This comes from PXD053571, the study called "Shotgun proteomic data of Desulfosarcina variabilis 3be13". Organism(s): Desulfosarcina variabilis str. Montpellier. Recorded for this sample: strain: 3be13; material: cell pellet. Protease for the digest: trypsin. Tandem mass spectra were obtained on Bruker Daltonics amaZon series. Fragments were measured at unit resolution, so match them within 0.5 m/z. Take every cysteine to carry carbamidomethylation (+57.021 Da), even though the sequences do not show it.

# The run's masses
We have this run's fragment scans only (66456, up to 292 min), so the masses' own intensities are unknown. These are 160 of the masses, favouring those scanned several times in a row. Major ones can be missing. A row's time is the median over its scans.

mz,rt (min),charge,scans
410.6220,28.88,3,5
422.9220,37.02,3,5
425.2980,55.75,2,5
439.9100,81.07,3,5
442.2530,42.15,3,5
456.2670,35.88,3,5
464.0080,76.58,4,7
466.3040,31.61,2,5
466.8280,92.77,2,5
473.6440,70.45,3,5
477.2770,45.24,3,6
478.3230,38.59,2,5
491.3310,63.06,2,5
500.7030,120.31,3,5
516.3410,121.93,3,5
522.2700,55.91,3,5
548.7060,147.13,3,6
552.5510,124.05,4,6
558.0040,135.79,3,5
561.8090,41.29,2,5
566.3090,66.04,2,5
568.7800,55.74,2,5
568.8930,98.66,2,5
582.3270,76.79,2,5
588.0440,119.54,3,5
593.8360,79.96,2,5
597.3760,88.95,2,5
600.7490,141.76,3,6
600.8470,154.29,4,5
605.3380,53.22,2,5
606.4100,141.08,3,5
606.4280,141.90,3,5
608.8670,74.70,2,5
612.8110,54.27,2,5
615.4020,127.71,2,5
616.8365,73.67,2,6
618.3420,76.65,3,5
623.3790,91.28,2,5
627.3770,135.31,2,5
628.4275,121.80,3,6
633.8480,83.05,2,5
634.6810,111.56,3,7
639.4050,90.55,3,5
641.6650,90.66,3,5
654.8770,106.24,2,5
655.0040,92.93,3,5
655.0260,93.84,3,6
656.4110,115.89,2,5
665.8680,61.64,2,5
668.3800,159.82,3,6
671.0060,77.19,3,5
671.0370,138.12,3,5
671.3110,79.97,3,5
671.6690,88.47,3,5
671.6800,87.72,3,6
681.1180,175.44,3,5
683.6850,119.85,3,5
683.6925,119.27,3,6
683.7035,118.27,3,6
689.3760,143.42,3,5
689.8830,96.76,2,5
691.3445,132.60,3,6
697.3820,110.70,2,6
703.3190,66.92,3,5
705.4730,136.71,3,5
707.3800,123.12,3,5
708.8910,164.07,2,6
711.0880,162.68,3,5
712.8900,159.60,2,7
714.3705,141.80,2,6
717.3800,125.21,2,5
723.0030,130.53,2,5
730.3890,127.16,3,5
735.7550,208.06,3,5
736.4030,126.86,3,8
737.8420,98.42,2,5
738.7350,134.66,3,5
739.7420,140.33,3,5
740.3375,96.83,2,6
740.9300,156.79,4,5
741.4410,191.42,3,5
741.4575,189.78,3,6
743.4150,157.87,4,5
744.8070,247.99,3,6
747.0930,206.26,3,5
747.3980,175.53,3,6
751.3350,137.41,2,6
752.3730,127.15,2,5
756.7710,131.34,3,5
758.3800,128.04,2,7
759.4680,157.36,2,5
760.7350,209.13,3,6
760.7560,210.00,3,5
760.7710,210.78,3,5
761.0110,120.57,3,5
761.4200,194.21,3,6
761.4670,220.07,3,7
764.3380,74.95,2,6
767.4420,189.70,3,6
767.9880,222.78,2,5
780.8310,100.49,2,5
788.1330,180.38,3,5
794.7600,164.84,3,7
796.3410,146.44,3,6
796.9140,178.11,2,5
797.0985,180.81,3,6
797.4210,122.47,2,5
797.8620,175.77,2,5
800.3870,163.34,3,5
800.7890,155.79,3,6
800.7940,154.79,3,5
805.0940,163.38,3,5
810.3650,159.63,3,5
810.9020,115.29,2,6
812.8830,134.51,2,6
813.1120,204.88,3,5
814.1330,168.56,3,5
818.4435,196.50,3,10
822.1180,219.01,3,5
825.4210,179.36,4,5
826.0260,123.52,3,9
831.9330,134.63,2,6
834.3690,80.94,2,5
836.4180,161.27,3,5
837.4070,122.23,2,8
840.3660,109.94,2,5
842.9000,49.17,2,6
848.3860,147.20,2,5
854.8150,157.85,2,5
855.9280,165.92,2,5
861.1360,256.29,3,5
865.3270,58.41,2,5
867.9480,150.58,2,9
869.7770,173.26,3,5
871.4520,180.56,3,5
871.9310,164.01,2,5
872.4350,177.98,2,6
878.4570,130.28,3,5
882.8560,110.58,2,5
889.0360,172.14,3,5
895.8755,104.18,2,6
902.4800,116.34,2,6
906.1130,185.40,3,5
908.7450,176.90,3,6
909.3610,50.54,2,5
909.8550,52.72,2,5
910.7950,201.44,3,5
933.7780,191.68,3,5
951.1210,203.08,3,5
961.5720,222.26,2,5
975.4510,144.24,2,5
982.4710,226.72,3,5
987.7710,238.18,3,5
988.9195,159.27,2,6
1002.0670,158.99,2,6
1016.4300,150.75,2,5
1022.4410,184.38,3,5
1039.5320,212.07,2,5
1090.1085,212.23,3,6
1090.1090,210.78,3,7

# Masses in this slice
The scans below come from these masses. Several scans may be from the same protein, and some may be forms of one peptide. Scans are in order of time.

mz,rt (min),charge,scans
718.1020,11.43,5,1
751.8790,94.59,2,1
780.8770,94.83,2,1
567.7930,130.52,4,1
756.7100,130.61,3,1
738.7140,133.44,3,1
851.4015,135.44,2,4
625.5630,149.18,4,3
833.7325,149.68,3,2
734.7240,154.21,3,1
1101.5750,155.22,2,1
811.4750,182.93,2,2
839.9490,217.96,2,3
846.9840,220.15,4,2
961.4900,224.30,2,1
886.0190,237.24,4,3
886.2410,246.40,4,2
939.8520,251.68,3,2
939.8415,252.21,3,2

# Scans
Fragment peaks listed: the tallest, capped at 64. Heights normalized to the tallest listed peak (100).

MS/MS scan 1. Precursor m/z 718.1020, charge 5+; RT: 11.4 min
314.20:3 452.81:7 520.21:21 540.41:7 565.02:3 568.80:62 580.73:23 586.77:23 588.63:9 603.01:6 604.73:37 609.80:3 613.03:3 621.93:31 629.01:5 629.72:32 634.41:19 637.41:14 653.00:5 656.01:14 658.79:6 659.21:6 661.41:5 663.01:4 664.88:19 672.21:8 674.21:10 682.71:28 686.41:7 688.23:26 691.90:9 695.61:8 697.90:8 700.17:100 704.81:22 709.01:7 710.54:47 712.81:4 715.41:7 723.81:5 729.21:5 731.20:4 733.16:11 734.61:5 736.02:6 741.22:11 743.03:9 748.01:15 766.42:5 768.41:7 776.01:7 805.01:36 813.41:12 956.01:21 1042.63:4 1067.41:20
Labelled peaks: none
Candidates: none found

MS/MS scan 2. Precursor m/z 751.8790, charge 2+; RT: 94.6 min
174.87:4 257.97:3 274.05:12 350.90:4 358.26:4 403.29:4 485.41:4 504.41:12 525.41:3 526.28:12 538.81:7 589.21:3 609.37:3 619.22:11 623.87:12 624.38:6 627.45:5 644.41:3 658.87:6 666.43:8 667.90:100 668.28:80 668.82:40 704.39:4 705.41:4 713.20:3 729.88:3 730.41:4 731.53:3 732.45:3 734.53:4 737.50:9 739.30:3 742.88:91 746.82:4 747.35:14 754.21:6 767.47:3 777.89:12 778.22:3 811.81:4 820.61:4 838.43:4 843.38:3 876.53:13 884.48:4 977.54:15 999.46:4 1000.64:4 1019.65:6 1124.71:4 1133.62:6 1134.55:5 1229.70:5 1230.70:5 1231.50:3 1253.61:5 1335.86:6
Labelled peaks: 274.05 y2 | 403.29 y3 | 504.41 y4 | 619.22 y5 | 747.35 y6 | 876.53 y7 | 977.54 y8 | 667.90 y11^2 | 526.28 b5 | 627.45 b6 | 884.48 b8 | 999.46 b9 | 1229.70 b11 | 730.41 y6-17 | 609.37 b6-18 | 742.88 precursor-18^2
Candidates:
* PAPLFTEQDTEVR (99%)

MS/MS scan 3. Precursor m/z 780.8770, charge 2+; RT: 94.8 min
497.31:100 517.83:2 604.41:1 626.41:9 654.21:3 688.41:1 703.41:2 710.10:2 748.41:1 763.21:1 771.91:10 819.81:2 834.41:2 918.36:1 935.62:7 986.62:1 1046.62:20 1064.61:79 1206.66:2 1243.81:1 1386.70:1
Labelled peaks: 497.31 y5 | 626.41 y6 | 703.41 b7 | 834.41 b8 | 935.62 b9 | 1064.61 b10 | 1386.70 b14 | 1046.62 b10-18 | 771.91 precursor-18^2
Candidates:
* AALVYGQMTEPPGAR (99%)

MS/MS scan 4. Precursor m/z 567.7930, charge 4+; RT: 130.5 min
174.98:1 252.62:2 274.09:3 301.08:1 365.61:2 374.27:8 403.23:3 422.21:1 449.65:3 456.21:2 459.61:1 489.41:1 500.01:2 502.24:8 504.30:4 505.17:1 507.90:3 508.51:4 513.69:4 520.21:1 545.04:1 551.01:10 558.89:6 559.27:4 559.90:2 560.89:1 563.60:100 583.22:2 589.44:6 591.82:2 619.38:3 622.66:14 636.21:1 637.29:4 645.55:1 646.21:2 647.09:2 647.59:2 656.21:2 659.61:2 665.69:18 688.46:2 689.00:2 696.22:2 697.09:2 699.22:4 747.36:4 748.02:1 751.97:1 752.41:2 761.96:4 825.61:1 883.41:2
Relative to scan 2, this peptide measures about 765.40 Da heavier. Shared peaks include that scan's y2, y3, y4 and y6.
Labelled peaks: 274.09 y2 | 403.23 y3 | 504.30 y4 | 252.62 y4^2 | 747.36 y6 | 374.27 y6^2 | 551.01 b14^3 | 622.66 b16^3 | 665.69 b17^3 | 563.60 precursor-18^4 | 505.17 y4 iso1
Candidates:
* MMPIHRPAPLFTEQDTEVR (99%)

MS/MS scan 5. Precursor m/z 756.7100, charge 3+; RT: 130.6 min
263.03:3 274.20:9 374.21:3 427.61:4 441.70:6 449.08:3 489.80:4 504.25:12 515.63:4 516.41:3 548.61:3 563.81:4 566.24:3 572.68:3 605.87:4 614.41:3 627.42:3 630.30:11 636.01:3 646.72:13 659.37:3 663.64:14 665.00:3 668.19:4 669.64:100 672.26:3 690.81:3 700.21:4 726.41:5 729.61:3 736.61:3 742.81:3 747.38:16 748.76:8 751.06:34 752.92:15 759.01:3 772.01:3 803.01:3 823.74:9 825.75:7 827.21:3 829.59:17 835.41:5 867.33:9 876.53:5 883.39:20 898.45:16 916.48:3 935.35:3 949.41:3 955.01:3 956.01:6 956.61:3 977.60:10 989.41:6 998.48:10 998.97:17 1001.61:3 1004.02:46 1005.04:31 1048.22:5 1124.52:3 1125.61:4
Same neutral mass as scan 4, at another charge and at about the same time. Recurring here: that scan's y2, y4 and y6.
Labelled peaks: 274.20 y2 | 504.25 y4 | 747.38 y6 | 876.53 y7 | 977.60 y8 | 1124.52 y9 | 898.45 y15^2 | 955.01 y16^2 | 1004.02 y17^2 | 669.64 y17^3 | 263.03 b2 | 646.72 b11^2 | 883.39 b15^2 | 998.48 b17^2 | 916.48 b8-18 | 751.06 precursor-18^3
Candidates:
* MMPIHRPAPLFTEQDTEVR (99%)

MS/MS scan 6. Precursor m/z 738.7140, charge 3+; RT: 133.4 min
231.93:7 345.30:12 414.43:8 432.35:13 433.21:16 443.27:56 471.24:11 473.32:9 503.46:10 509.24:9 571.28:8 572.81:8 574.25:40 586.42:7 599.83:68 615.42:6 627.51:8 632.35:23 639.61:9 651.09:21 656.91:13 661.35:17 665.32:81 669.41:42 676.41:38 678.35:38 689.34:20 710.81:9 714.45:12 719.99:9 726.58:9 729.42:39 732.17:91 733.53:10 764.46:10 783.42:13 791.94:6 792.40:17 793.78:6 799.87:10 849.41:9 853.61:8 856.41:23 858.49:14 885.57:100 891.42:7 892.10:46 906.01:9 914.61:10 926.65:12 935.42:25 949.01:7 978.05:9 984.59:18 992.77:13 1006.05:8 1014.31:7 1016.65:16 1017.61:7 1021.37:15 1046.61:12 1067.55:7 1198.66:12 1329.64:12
Labelled peaks: 345.30 y3 | 432.35 y4 | 503.46 y5 | 632.35 y6 | 689.34 y7 | 885.57 y9 | 443.27 y9^2 | 1016.65 y10 | 572.81 y11^2 | 678.35 y13^2 | 792.40 y16^2 | 729.42 b7 | 1067.55 b11 | 414.43 y4-18 | 615.42 y6-17 | 732.17 precursor-18^3 | 1017.61 y10 iso1
Candidates:
* GMPVKDTGAPIQMPVGEASLGR via the M+3 peak (90%)
* GMPVKDTGAPIQ[Deamidated]MPVGEASLGR via the M+2 peak (10%)
Deamidation and a 13C precursor both add about 1 Da.

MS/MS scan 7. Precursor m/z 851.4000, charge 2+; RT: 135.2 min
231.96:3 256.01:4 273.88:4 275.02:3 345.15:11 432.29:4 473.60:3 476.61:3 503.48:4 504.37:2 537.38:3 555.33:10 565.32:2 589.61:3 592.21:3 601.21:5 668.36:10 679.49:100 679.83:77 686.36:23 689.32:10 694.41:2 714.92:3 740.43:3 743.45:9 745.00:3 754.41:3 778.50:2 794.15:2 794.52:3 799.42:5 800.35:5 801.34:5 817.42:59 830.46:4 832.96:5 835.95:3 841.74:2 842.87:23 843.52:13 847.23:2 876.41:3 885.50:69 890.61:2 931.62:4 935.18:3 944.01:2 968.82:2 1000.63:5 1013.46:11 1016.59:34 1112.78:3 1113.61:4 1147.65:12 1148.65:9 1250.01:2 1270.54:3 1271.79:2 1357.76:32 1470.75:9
Labelled peaks: 432.29 y4 | 503.48 y5 | 689.32 y7 | 885.50 y9 | 1016.59 y10 | 1147.65 y11 | 1357.76 y13 | 679.49 y13^2 | 714.92 y14^2 | 743.45 y15^2 | 794.15 y16^2 | 345.15 b4 | 555.33 b6 | 686.36 b7 | 817.42 b8 | 1013.46 b10 | 1270.54 b13 | 1470.75 b15 | 537.38 b6-18 | 668.36 b7-18 | 799.42 b8-18 | 1148.65 y11 iso1
Candidates:
* DTGAPIMMPVGEASLGR (99%)

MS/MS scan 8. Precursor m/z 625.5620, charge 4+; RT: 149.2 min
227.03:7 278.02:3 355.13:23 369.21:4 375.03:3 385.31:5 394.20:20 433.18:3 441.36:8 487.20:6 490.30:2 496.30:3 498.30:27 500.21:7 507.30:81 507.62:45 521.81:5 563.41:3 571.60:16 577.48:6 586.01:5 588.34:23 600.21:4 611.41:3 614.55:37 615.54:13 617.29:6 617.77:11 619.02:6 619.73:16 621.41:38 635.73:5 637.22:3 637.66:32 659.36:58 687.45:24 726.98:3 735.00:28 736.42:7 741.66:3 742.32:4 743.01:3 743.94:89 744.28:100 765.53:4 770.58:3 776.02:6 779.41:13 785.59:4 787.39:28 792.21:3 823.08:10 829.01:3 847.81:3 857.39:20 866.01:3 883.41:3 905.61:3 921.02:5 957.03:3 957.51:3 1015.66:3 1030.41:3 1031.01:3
Labelled peaks: 441.36 y3 | 588.34 y4 | 659.36 y5 | 787.39 y6 | 394.20 y6^2 | 507.30 y8^2 | 637.66 y16^3 | 687.45 b12^2 | 744.28 b13^2 | 857.39 b15^2 | 921.02 b16^2 | 614.55 b16^3 | 735.00 b13-18^2 | 621.41 precursor-18^4
Candidates:
* AFKEICEGVHDSIPEQAFYMK (99%)

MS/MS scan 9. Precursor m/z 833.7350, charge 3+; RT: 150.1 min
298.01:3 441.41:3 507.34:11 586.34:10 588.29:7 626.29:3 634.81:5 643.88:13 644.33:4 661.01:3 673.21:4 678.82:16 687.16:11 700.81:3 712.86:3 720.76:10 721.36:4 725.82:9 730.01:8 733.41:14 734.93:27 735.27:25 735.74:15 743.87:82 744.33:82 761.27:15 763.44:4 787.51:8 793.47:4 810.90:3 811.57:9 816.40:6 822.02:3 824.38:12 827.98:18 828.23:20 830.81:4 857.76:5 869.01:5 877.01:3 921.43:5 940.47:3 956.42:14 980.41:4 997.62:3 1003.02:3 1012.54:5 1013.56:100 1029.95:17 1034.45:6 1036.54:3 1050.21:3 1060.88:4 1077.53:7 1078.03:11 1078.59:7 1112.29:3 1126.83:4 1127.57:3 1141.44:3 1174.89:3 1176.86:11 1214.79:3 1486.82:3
The same neutral mass as scan 8, in a different charge state. Recurring here: that scan's b13^2, y3, y4, y6 and y8^2.
Labelled peaks: 441.41 y3 | 588.29 y4 | 787.51 y6 | 1013.56 y8 | 507.34 y8^2 | 733.41 y12^2 | 811.57 y14^2 | 1012.54 y17^2 | 761.27 y19^3 | 1214.79 y20^2 | 1034.45 b9 | 586.34 b10^2 | 643.88 b11^2 | 1486.82 b13 | 744.33 b13^2 | 1029.95 b18^2 | 1176.86 b20^2 | 734.93 b13-18^2 | 687.16 b12^2 or b18^3 | 956.42 b17^2 or y16^2 | 827.98 precursor-18^3
Candidates:
* AFKEICEGVHDSIPEQAFYMK (99%)

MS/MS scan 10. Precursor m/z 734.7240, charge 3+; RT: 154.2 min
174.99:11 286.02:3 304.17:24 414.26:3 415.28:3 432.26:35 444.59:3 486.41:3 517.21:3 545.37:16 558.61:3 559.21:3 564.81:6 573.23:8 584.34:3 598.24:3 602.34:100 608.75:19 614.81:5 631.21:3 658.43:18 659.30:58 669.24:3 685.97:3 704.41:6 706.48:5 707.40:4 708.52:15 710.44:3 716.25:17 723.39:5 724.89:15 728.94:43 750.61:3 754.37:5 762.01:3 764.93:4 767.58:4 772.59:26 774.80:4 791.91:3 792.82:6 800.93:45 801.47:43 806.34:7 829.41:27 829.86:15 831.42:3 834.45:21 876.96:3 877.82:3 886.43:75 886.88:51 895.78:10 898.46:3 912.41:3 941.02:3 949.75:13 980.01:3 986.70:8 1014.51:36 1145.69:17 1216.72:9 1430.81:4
Labelled peaks: 174.99 y1 | 304.17 y2 | 432.26 y3 | 545.37 y4 | 602.34 y5 | 659.30 y6 | 986.70 y9 | 486.41 b5 | 706.48 b7 | 834.45 b8 | 1145.69 b11 | 573.23 b11^2 | 1216.72 b12 | 608.75 b12^2 | 658.43 b13^2 | 1430.81 b14 | 716.25 b14^2 | 800.93 b16^2 | 829.41 b17^2 | 886.43 b18^2 | 1014.51 b20^2 | 414.26 y3-18 | 584.34 y5-18 | 754.37 y7-18 | 791.91 b16-18^2 | 876.96 b18-18^2 | 941.02 b19-18^2 | 772.59 y7 or b15^2 | 728.94 precursor-18^3
Candidates:
* MPSAVGYQPTLAVDLGGLQER (99%)

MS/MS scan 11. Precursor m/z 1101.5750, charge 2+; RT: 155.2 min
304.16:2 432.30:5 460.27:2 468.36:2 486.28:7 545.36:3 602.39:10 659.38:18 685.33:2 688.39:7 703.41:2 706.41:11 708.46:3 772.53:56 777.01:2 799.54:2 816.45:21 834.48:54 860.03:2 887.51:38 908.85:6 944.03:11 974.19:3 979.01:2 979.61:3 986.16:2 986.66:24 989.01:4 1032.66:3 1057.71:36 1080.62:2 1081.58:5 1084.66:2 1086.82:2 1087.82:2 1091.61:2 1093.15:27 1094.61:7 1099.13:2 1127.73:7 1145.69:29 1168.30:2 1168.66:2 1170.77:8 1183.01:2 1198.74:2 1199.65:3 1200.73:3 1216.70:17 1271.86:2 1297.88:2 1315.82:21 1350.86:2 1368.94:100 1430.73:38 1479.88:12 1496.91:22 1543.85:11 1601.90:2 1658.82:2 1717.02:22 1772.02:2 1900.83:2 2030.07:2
The same neutral mass as scan 10, at another charge. Recurring here: scan 10's b12, b14, y2, y3, y4, y5, y6 and y9.
Labelled peaks: 304.16 y2 | 432.30 y3 | 545.36 y4 | 602.39 y5 | 659.38 y6 | 772.53 y7 | 887.51 y8 | 986.66 y9 | 1057.71 y10 | 1170.77 y11 | 1368.94 y13 | 1496.91 y14 | 1717.02 y16 | 908.85 y17^2 | 944.03 y18^2 | 486.28 b5 | 706.41 b7 | 834.48 b8 | 1032.66 b10 | 1145.69 b11 | 1216.70 b12 | 1315.82 b13 | 1430.73 b14 | 1543.85 b15 | 1350.86 y13-18 | 1479.88 y14-17 | 468.36 b5-18 | 688.39 b7-18 | 816.45 b8-18 | 1127.73 b11-18 | 1198.74 b12-18 | 1199.65 b12-17 | 1200.73 b12-17 iso1
Candidates:
* MPSAVGYQPTLAVDLGGLQER (99%)

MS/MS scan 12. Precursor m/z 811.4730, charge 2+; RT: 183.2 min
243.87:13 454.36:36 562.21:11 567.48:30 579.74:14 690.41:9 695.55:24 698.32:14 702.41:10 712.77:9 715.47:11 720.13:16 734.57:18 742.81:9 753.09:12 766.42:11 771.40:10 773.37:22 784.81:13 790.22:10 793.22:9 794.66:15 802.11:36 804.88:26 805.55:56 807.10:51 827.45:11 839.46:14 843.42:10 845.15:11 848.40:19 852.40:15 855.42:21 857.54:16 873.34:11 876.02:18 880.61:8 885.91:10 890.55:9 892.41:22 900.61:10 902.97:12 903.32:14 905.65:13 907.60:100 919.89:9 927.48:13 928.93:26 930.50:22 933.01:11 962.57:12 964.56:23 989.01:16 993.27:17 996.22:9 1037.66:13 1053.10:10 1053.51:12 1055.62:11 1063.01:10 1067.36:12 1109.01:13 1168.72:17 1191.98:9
Labelled peaks: 454.36 y4 | 567.48 y5 | 695.55 y6 | 794.66 y7 | 907.60 y8 | 715.47 b7 | 927.48 b9 | 1055.62 b10 | 1168.72 b11 | 1037.66 b10-18 | 802.11 precursor-18^2
Candidates:
* DDSINGILVQLPLPK (99%)

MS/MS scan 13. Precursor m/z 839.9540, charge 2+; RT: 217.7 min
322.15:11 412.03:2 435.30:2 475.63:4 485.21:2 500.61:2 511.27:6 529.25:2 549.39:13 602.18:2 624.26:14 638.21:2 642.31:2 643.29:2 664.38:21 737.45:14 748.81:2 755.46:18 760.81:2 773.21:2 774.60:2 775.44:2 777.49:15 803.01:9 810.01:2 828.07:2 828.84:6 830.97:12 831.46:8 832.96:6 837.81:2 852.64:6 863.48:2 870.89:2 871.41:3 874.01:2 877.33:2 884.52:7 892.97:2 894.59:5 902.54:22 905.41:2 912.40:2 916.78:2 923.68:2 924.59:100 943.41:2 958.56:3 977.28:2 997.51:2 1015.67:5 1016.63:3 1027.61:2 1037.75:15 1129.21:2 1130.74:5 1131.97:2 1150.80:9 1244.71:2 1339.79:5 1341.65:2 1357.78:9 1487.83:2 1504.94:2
Labelled peaks: 322.15 y2 | 435.30 y3 | 549.39 y4 | 664.38 y5 | 777.49 y6 | 924.59 y7 | 1037.75 y8 | 1150.80 y9 | 755.46 b7 | 902.54 b8 | 1015.67 b9 | 1130.74 b10 | 1244.71 b11 | 1357.78 b12 | 511.27 b5-18 | 624.26 b6-18 | 737.45 b7-18 | 884.52 b8-18 | 997.51 b9-18 | 1339.79 b12-18 | 830.97 precursor-18^2 | 1016.63 b9 iso1
Candidates:
* EGQDVLIFIDNIFR (99%)

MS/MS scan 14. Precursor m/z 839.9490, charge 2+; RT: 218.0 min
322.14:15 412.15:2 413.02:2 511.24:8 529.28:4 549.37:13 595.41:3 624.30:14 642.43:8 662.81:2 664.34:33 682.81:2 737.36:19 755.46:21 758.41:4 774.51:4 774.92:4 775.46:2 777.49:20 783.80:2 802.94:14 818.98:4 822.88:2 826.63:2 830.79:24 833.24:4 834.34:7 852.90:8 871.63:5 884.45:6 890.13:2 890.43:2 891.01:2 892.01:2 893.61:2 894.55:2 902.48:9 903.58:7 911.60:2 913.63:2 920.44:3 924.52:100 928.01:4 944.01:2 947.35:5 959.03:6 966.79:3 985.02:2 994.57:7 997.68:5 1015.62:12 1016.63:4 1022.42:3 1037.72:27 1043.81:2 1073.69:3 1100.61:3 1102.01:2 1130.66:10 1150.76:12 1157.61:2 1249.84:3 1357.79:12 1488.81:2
The same precursor as scan 13 and at about the same time. Recurring here: that scan's b12, y2, y4, y5, y6, y7, y8 and y9.
Labelled peaks: 322.14 y2 | 549.37 y4 | 664.34 y5 | 777.49 y6 | 924.52 y7 | 1037.72 y8 | 1150.76 y9 | 1249.84 y10 | 529.28 b5 | 642.43 b6 | 755.46 b7 | 902.48 b8 | 1015.62 b9 | 1130.66 b10 | 1357.79 b12 | 412.15 b4-18 | 511.24 b5-18 | 624.30 b6-18 | 737.36 b7-18 | 884.45 b8-18 | 997.68 b9-18 | 830.79 precursor-18^2 | 903.58 b8 iso1 | 1016.63 b9 iso1
Candidates:
* EGQDVLIFIDNIFR (99%)

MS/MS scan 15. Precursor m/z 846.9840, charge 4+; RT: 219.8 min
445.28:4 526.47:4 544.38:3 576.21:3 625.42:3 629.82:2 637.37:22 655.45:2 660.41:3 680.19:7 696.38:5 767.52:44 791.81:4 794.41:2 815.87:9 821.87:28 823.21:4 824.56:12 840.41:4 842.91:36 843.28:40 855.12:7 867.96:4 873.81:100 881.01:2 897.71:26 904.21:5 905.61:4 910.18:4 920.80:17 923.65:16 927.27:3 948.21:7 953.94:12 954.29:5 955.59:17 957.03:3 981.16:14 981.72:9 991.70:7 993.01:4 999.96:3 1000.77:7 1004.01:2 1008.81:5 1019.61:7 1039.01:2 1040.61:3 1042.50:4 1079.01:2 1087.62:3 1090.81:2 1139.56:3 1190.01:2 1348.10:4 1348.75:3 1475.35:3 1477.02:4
Labelled peaks: 445.28 y4 | 544.38 y5 | 955.59 y17^2 | 637.37 y17^3 | 1019.61 y18^2 | 821.87 y22^3 | 873.81 y24^3 | 920.80 y26^3 | 953.94 y27^3 | 625.42 b6 | 696.38 b7 | 767.52 b8 | 824.56 b9 | 923.65 b10 | 981.16 b28^3 | 905.61 b10-18 | 815.87 y22-18^3 or y22-17^3
Candidates:
* ADILIVAAGVPDLVKPEWIKPGACVIDVGVNR (90%)

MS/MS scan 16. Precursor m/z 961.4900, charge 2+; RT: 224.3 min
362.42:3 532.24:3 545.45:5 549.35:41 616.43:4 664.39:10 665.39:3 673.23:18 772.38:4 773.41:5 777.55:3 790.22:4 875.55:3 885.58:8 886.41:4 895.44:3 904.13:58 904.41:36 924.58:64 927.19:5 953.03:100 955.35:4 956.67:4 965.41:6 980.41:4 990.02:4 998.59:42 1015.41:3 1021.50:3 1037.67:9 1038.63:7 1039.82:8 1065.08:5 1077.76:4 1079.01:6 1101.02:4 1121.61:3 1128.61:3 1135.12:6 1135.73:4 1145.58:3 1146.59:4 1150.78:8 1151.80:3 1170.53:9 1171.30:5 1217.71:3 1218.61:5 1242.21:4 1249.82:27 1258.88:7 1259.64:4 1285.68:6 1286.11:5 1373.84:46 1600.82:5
Against scan 13, the neutral mass is about 243.07 Da heavier. The peaks in common include that scan's y4, y5, y6, y7, y8 and y9. Moved by the same mass: scan 13's b7 to 998.59 (b9 here), b8 to 1145.58 (b10 here), b9 to 1258.88 (b11 here), b10 to 1373.84 (b12 here), b12 to 1600.82 (b14 here).
Labelled peaks: 549.35 y4 | 664.39 y5 | 777.55 y6 | 924.58 y7 | 1037.67 y8 | 1150.78 y9 | 1249.82 y10 | 904.13 y15^2 | 673.23 b6 | 772.38 b7 | 885.58 b8 | 998.59 b9 | 1145.58 b10 | 1258.88 b11 | 1373.84 b12 | 1600.82 b14 | 1128.61 b10-17 | 665.39 y5 iso1 | 886.41 b8 iso1 | 1038.63 y8 iso1 | 1151.80 y9 iso1
Candidates:
* DKEGQDVLIFIDNIFR (99%)

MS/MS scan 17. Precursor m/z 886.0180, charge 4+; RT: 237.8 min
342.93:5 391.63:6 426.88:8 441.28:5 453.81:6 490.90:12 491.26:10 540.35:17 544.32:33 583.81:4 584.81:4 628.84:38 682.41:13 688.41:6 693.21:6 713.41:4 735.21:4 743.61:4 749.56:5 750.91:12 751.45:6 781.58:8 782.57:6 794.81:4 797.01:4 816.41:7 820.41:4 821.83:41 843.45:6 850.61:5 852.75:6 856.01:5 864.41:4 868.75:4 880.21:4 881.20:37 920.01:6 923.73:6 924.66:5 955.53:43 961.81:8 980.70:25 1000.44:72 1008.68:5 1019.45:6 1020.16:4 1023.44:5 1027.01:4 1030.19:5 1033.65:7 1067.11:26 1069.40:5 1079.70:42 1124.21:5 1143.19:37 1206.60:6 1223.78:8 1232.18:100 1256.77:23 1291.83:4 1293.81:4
Relative to scan 15, this peptide measures about 156.14 Da heavier. Recurring here: scan 15's y5, y17^2 and y22^3. Moved by the same mass: that scan's b6 to 781.58 (b7 here), b7 to 852.75 (b8 here), b8 to 923.73 (b9 here), b9 to 980.70 (b10 here), b10 to 1079.70 (b11 here).
Labelled peaks: 544.32 y5 | 1256.77 y12 | 628.84 y12^2 | 955.53 y17^2 | 1069.40 y19^2 | 750.91 y20^3 | 821.83 y22^3 | 1067.11 y30^3 | 682.41 b6 | 781.58 b7 | 852.75 b8 | 426.88 b8^2 | 923.73 b9 | 980.70 b10 | 490.90 b10^2 | 1079.70 b11 | 540.35 b11^2 | 1291.83 b13 | 1143.19 b21^2 | 961.81 b27^3
Candidates:
* RADILIVAAGVPDLVKPEWIKPGACVIDVGVNR (99%)

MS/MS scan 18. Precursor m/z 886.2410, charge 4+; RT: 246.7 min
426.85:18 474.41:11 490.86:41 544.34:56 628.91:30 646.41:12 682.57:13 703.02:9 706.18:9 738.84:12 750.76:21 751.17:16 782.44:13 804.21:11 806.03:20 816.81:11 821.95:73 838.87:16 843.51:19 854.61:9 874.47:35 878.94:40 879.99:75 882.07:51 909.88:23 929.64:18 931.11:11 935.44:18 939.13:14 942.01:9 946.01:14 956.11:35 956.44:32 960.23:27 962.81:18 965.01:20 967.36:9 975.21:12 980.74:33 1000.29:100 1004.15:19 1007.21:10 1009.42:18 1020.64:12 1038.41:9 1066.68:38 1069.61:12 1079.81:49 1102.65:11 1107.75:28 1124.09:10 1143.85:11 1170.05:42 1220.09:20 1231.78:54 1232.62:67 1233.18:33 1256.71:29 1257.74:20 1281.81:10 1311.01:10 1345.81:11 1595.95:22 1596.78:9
Labelled peaks: 544.34 y5 | 1102.65 y10 | 1256.71 y12 | 628.91 y12^2 | 751.17 y20^3 | 1231.78 y22^2 | 682.57 b6 | 426.85 b8^2 | 980.74 b10 | 490.86 b10^2 | 1079.81 b11 | 646.41 b13^2 | 703.02 b14^2 | 816.81 b16^2 | 929.64 b18^2 | 1000.29 b28^3 | 854.61 y8-17 or y23^3 | 1257.74 y12 iso1
Candidates:
* RADILIVAAGVPDLVKPEWIKPGACVIDVGVNR via the M+1 peak (55%)
* other (45%)

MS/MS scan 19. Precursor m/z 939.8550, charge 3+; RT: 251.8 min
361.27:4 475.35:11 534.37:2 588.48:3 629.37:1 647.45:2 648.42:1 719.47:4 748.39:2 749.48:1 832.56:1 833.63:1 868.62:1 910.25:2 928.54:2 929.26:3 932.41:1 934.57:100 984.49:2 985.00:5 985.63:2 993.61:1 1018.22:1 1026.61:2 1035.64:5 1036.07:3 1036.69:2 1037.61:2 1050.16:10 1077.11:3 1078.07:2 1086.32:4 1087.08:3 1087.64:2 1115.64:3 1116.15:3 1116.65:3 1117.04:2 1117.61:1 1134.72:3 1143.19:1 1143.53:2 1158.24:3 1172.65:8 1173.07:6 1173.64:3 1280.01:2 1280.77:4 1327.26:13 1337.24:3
Labelled peaks: 361.27 y3 | 475.35 y4 | 588.48 y5 | 719.47 y6 | 1035.64 y20^2 | 1086.32 y21^2 | 534.37 b5 | 748.39 b7 | 1050.16 b21^2 | 1115.64 b22^2 | 1077.11 y21-18^2 | 1327.26 b26-18^2 | 749.48 b7 iso1
Candidates:
* EIAGYITPVPGGVGPMTITMLMLNTLK (90%)

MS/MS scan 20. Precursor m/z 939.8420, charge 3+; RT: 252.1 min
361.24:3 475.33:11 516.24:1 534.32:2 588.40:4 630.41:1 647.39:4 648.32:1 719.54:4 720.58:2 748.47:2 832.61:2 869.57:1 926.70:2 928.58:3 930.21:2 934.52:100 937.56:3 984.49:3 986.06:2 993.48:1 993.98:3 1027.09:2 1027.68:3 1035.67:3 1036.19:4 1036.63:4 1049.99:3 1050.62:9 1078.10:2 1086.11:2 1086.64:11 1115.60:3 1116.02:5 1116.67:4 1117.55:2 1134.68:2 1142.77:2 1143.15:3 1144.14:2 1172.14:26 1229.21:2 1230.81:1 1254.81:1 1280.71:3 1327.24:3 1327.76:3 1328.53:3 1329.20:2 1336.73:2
The same precursor as scan 19 and at about the same time. Shared peaks include scan 19's b7, b21^2, b22^2, y3, y4, y5, y6 and y20^2.
Labelled peaks: 361.24 y3 | 475.33 y4 | 588.40 y5 | 719.54 y6 | 832.61 y7 | 937.56 y18^2 | 1035.67 y20^2 | 534.32 b5 | 647.39 b6 | 748.47 b7 | 1049.99 b21^2 | 1115.60 b22^2 | 1172.14 b23^2 | 984.49 b20-18^2 | 1327.24 b26-18^2 | 648.32 b6 iso1 | 720.58 y6 iso1
Candidates:
* EIAGYITPVPGGVGPMTITMLMLNTLK (90%)

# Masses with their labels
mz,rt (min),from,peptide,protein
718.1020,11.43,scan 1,unknown,-
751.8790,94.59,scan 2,PAPLFTEQDTEVR,atpD
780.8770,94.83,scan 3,AALVYGQMTEPPGAR,atpD
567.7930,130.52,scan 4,MMPIHRPAPLFTEQDTEVR,atpD
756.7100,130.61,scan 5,MMPIHRPAPLFTEQDTEVR,atpD
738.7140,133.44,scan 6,GMPVKDTGAPIQMPVGEASLGR via the M+3 peak,atpD
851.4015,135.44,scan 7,DTGAPIMMPVGEASLGR,a variant or close relative of atpD
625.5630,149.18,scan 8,AFKEICEGVHDSIPEQAFYMK,atpD
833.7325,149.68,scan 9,AFKEICEGVHDSIPEQAFYMK,atpD
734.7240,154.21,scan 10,MPSAVGYQPTLAVDLGGLQER,atpD
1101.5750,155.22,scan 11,MPSAVGYQPTLAVDLGGLQER,atpD
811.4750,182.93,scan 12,DDSINGILVQLPLPK,folD2
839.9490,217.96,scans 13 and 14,EGQDVLIFIDNIFR,atpD
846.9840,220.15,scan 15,ADILIVAAGVPDLVKPEWIKPGACVIDVGVNR,folD2
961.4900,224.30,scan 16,DKEGQDVLIFIDNIFR,atpD
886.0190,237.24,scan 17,RADILIVAAGVPDLVKPEWIKPGACVIDVGVNR,folD2
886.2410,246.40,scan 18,RADILIVAAGVPDLVKPEWIKPGACVIDVGVNR via the M+1 peak (uncertain),"folD2, if the peptide is right"
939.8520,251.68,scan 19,EIAGYITPVPGGVGPMTITMLMLNTLK,folD2
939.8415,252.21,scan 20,EIAGYITPVPGGVGPMTITMLMLNTLK,folD2

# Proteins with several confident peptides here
- Scans 2, 3, 4, 5, 6, 7, 8, 9, 10, 11, 13, 14 and 16: 9 peptides of ATP synthase subunit beta (atpD, A0A5K7ZGR2, Desulfosarcina widdelii) or of its close relatives.
- Scans 12, 15, 17, 19 and 20: 4 peptides of Bifunctional protein FolD (folD2, A0A5K7ZES4, Desulfosarcina ovata). These scans cover residues 89-103, 208-240 and 267-293 of its 302 residues. Scan 18 may belong here too.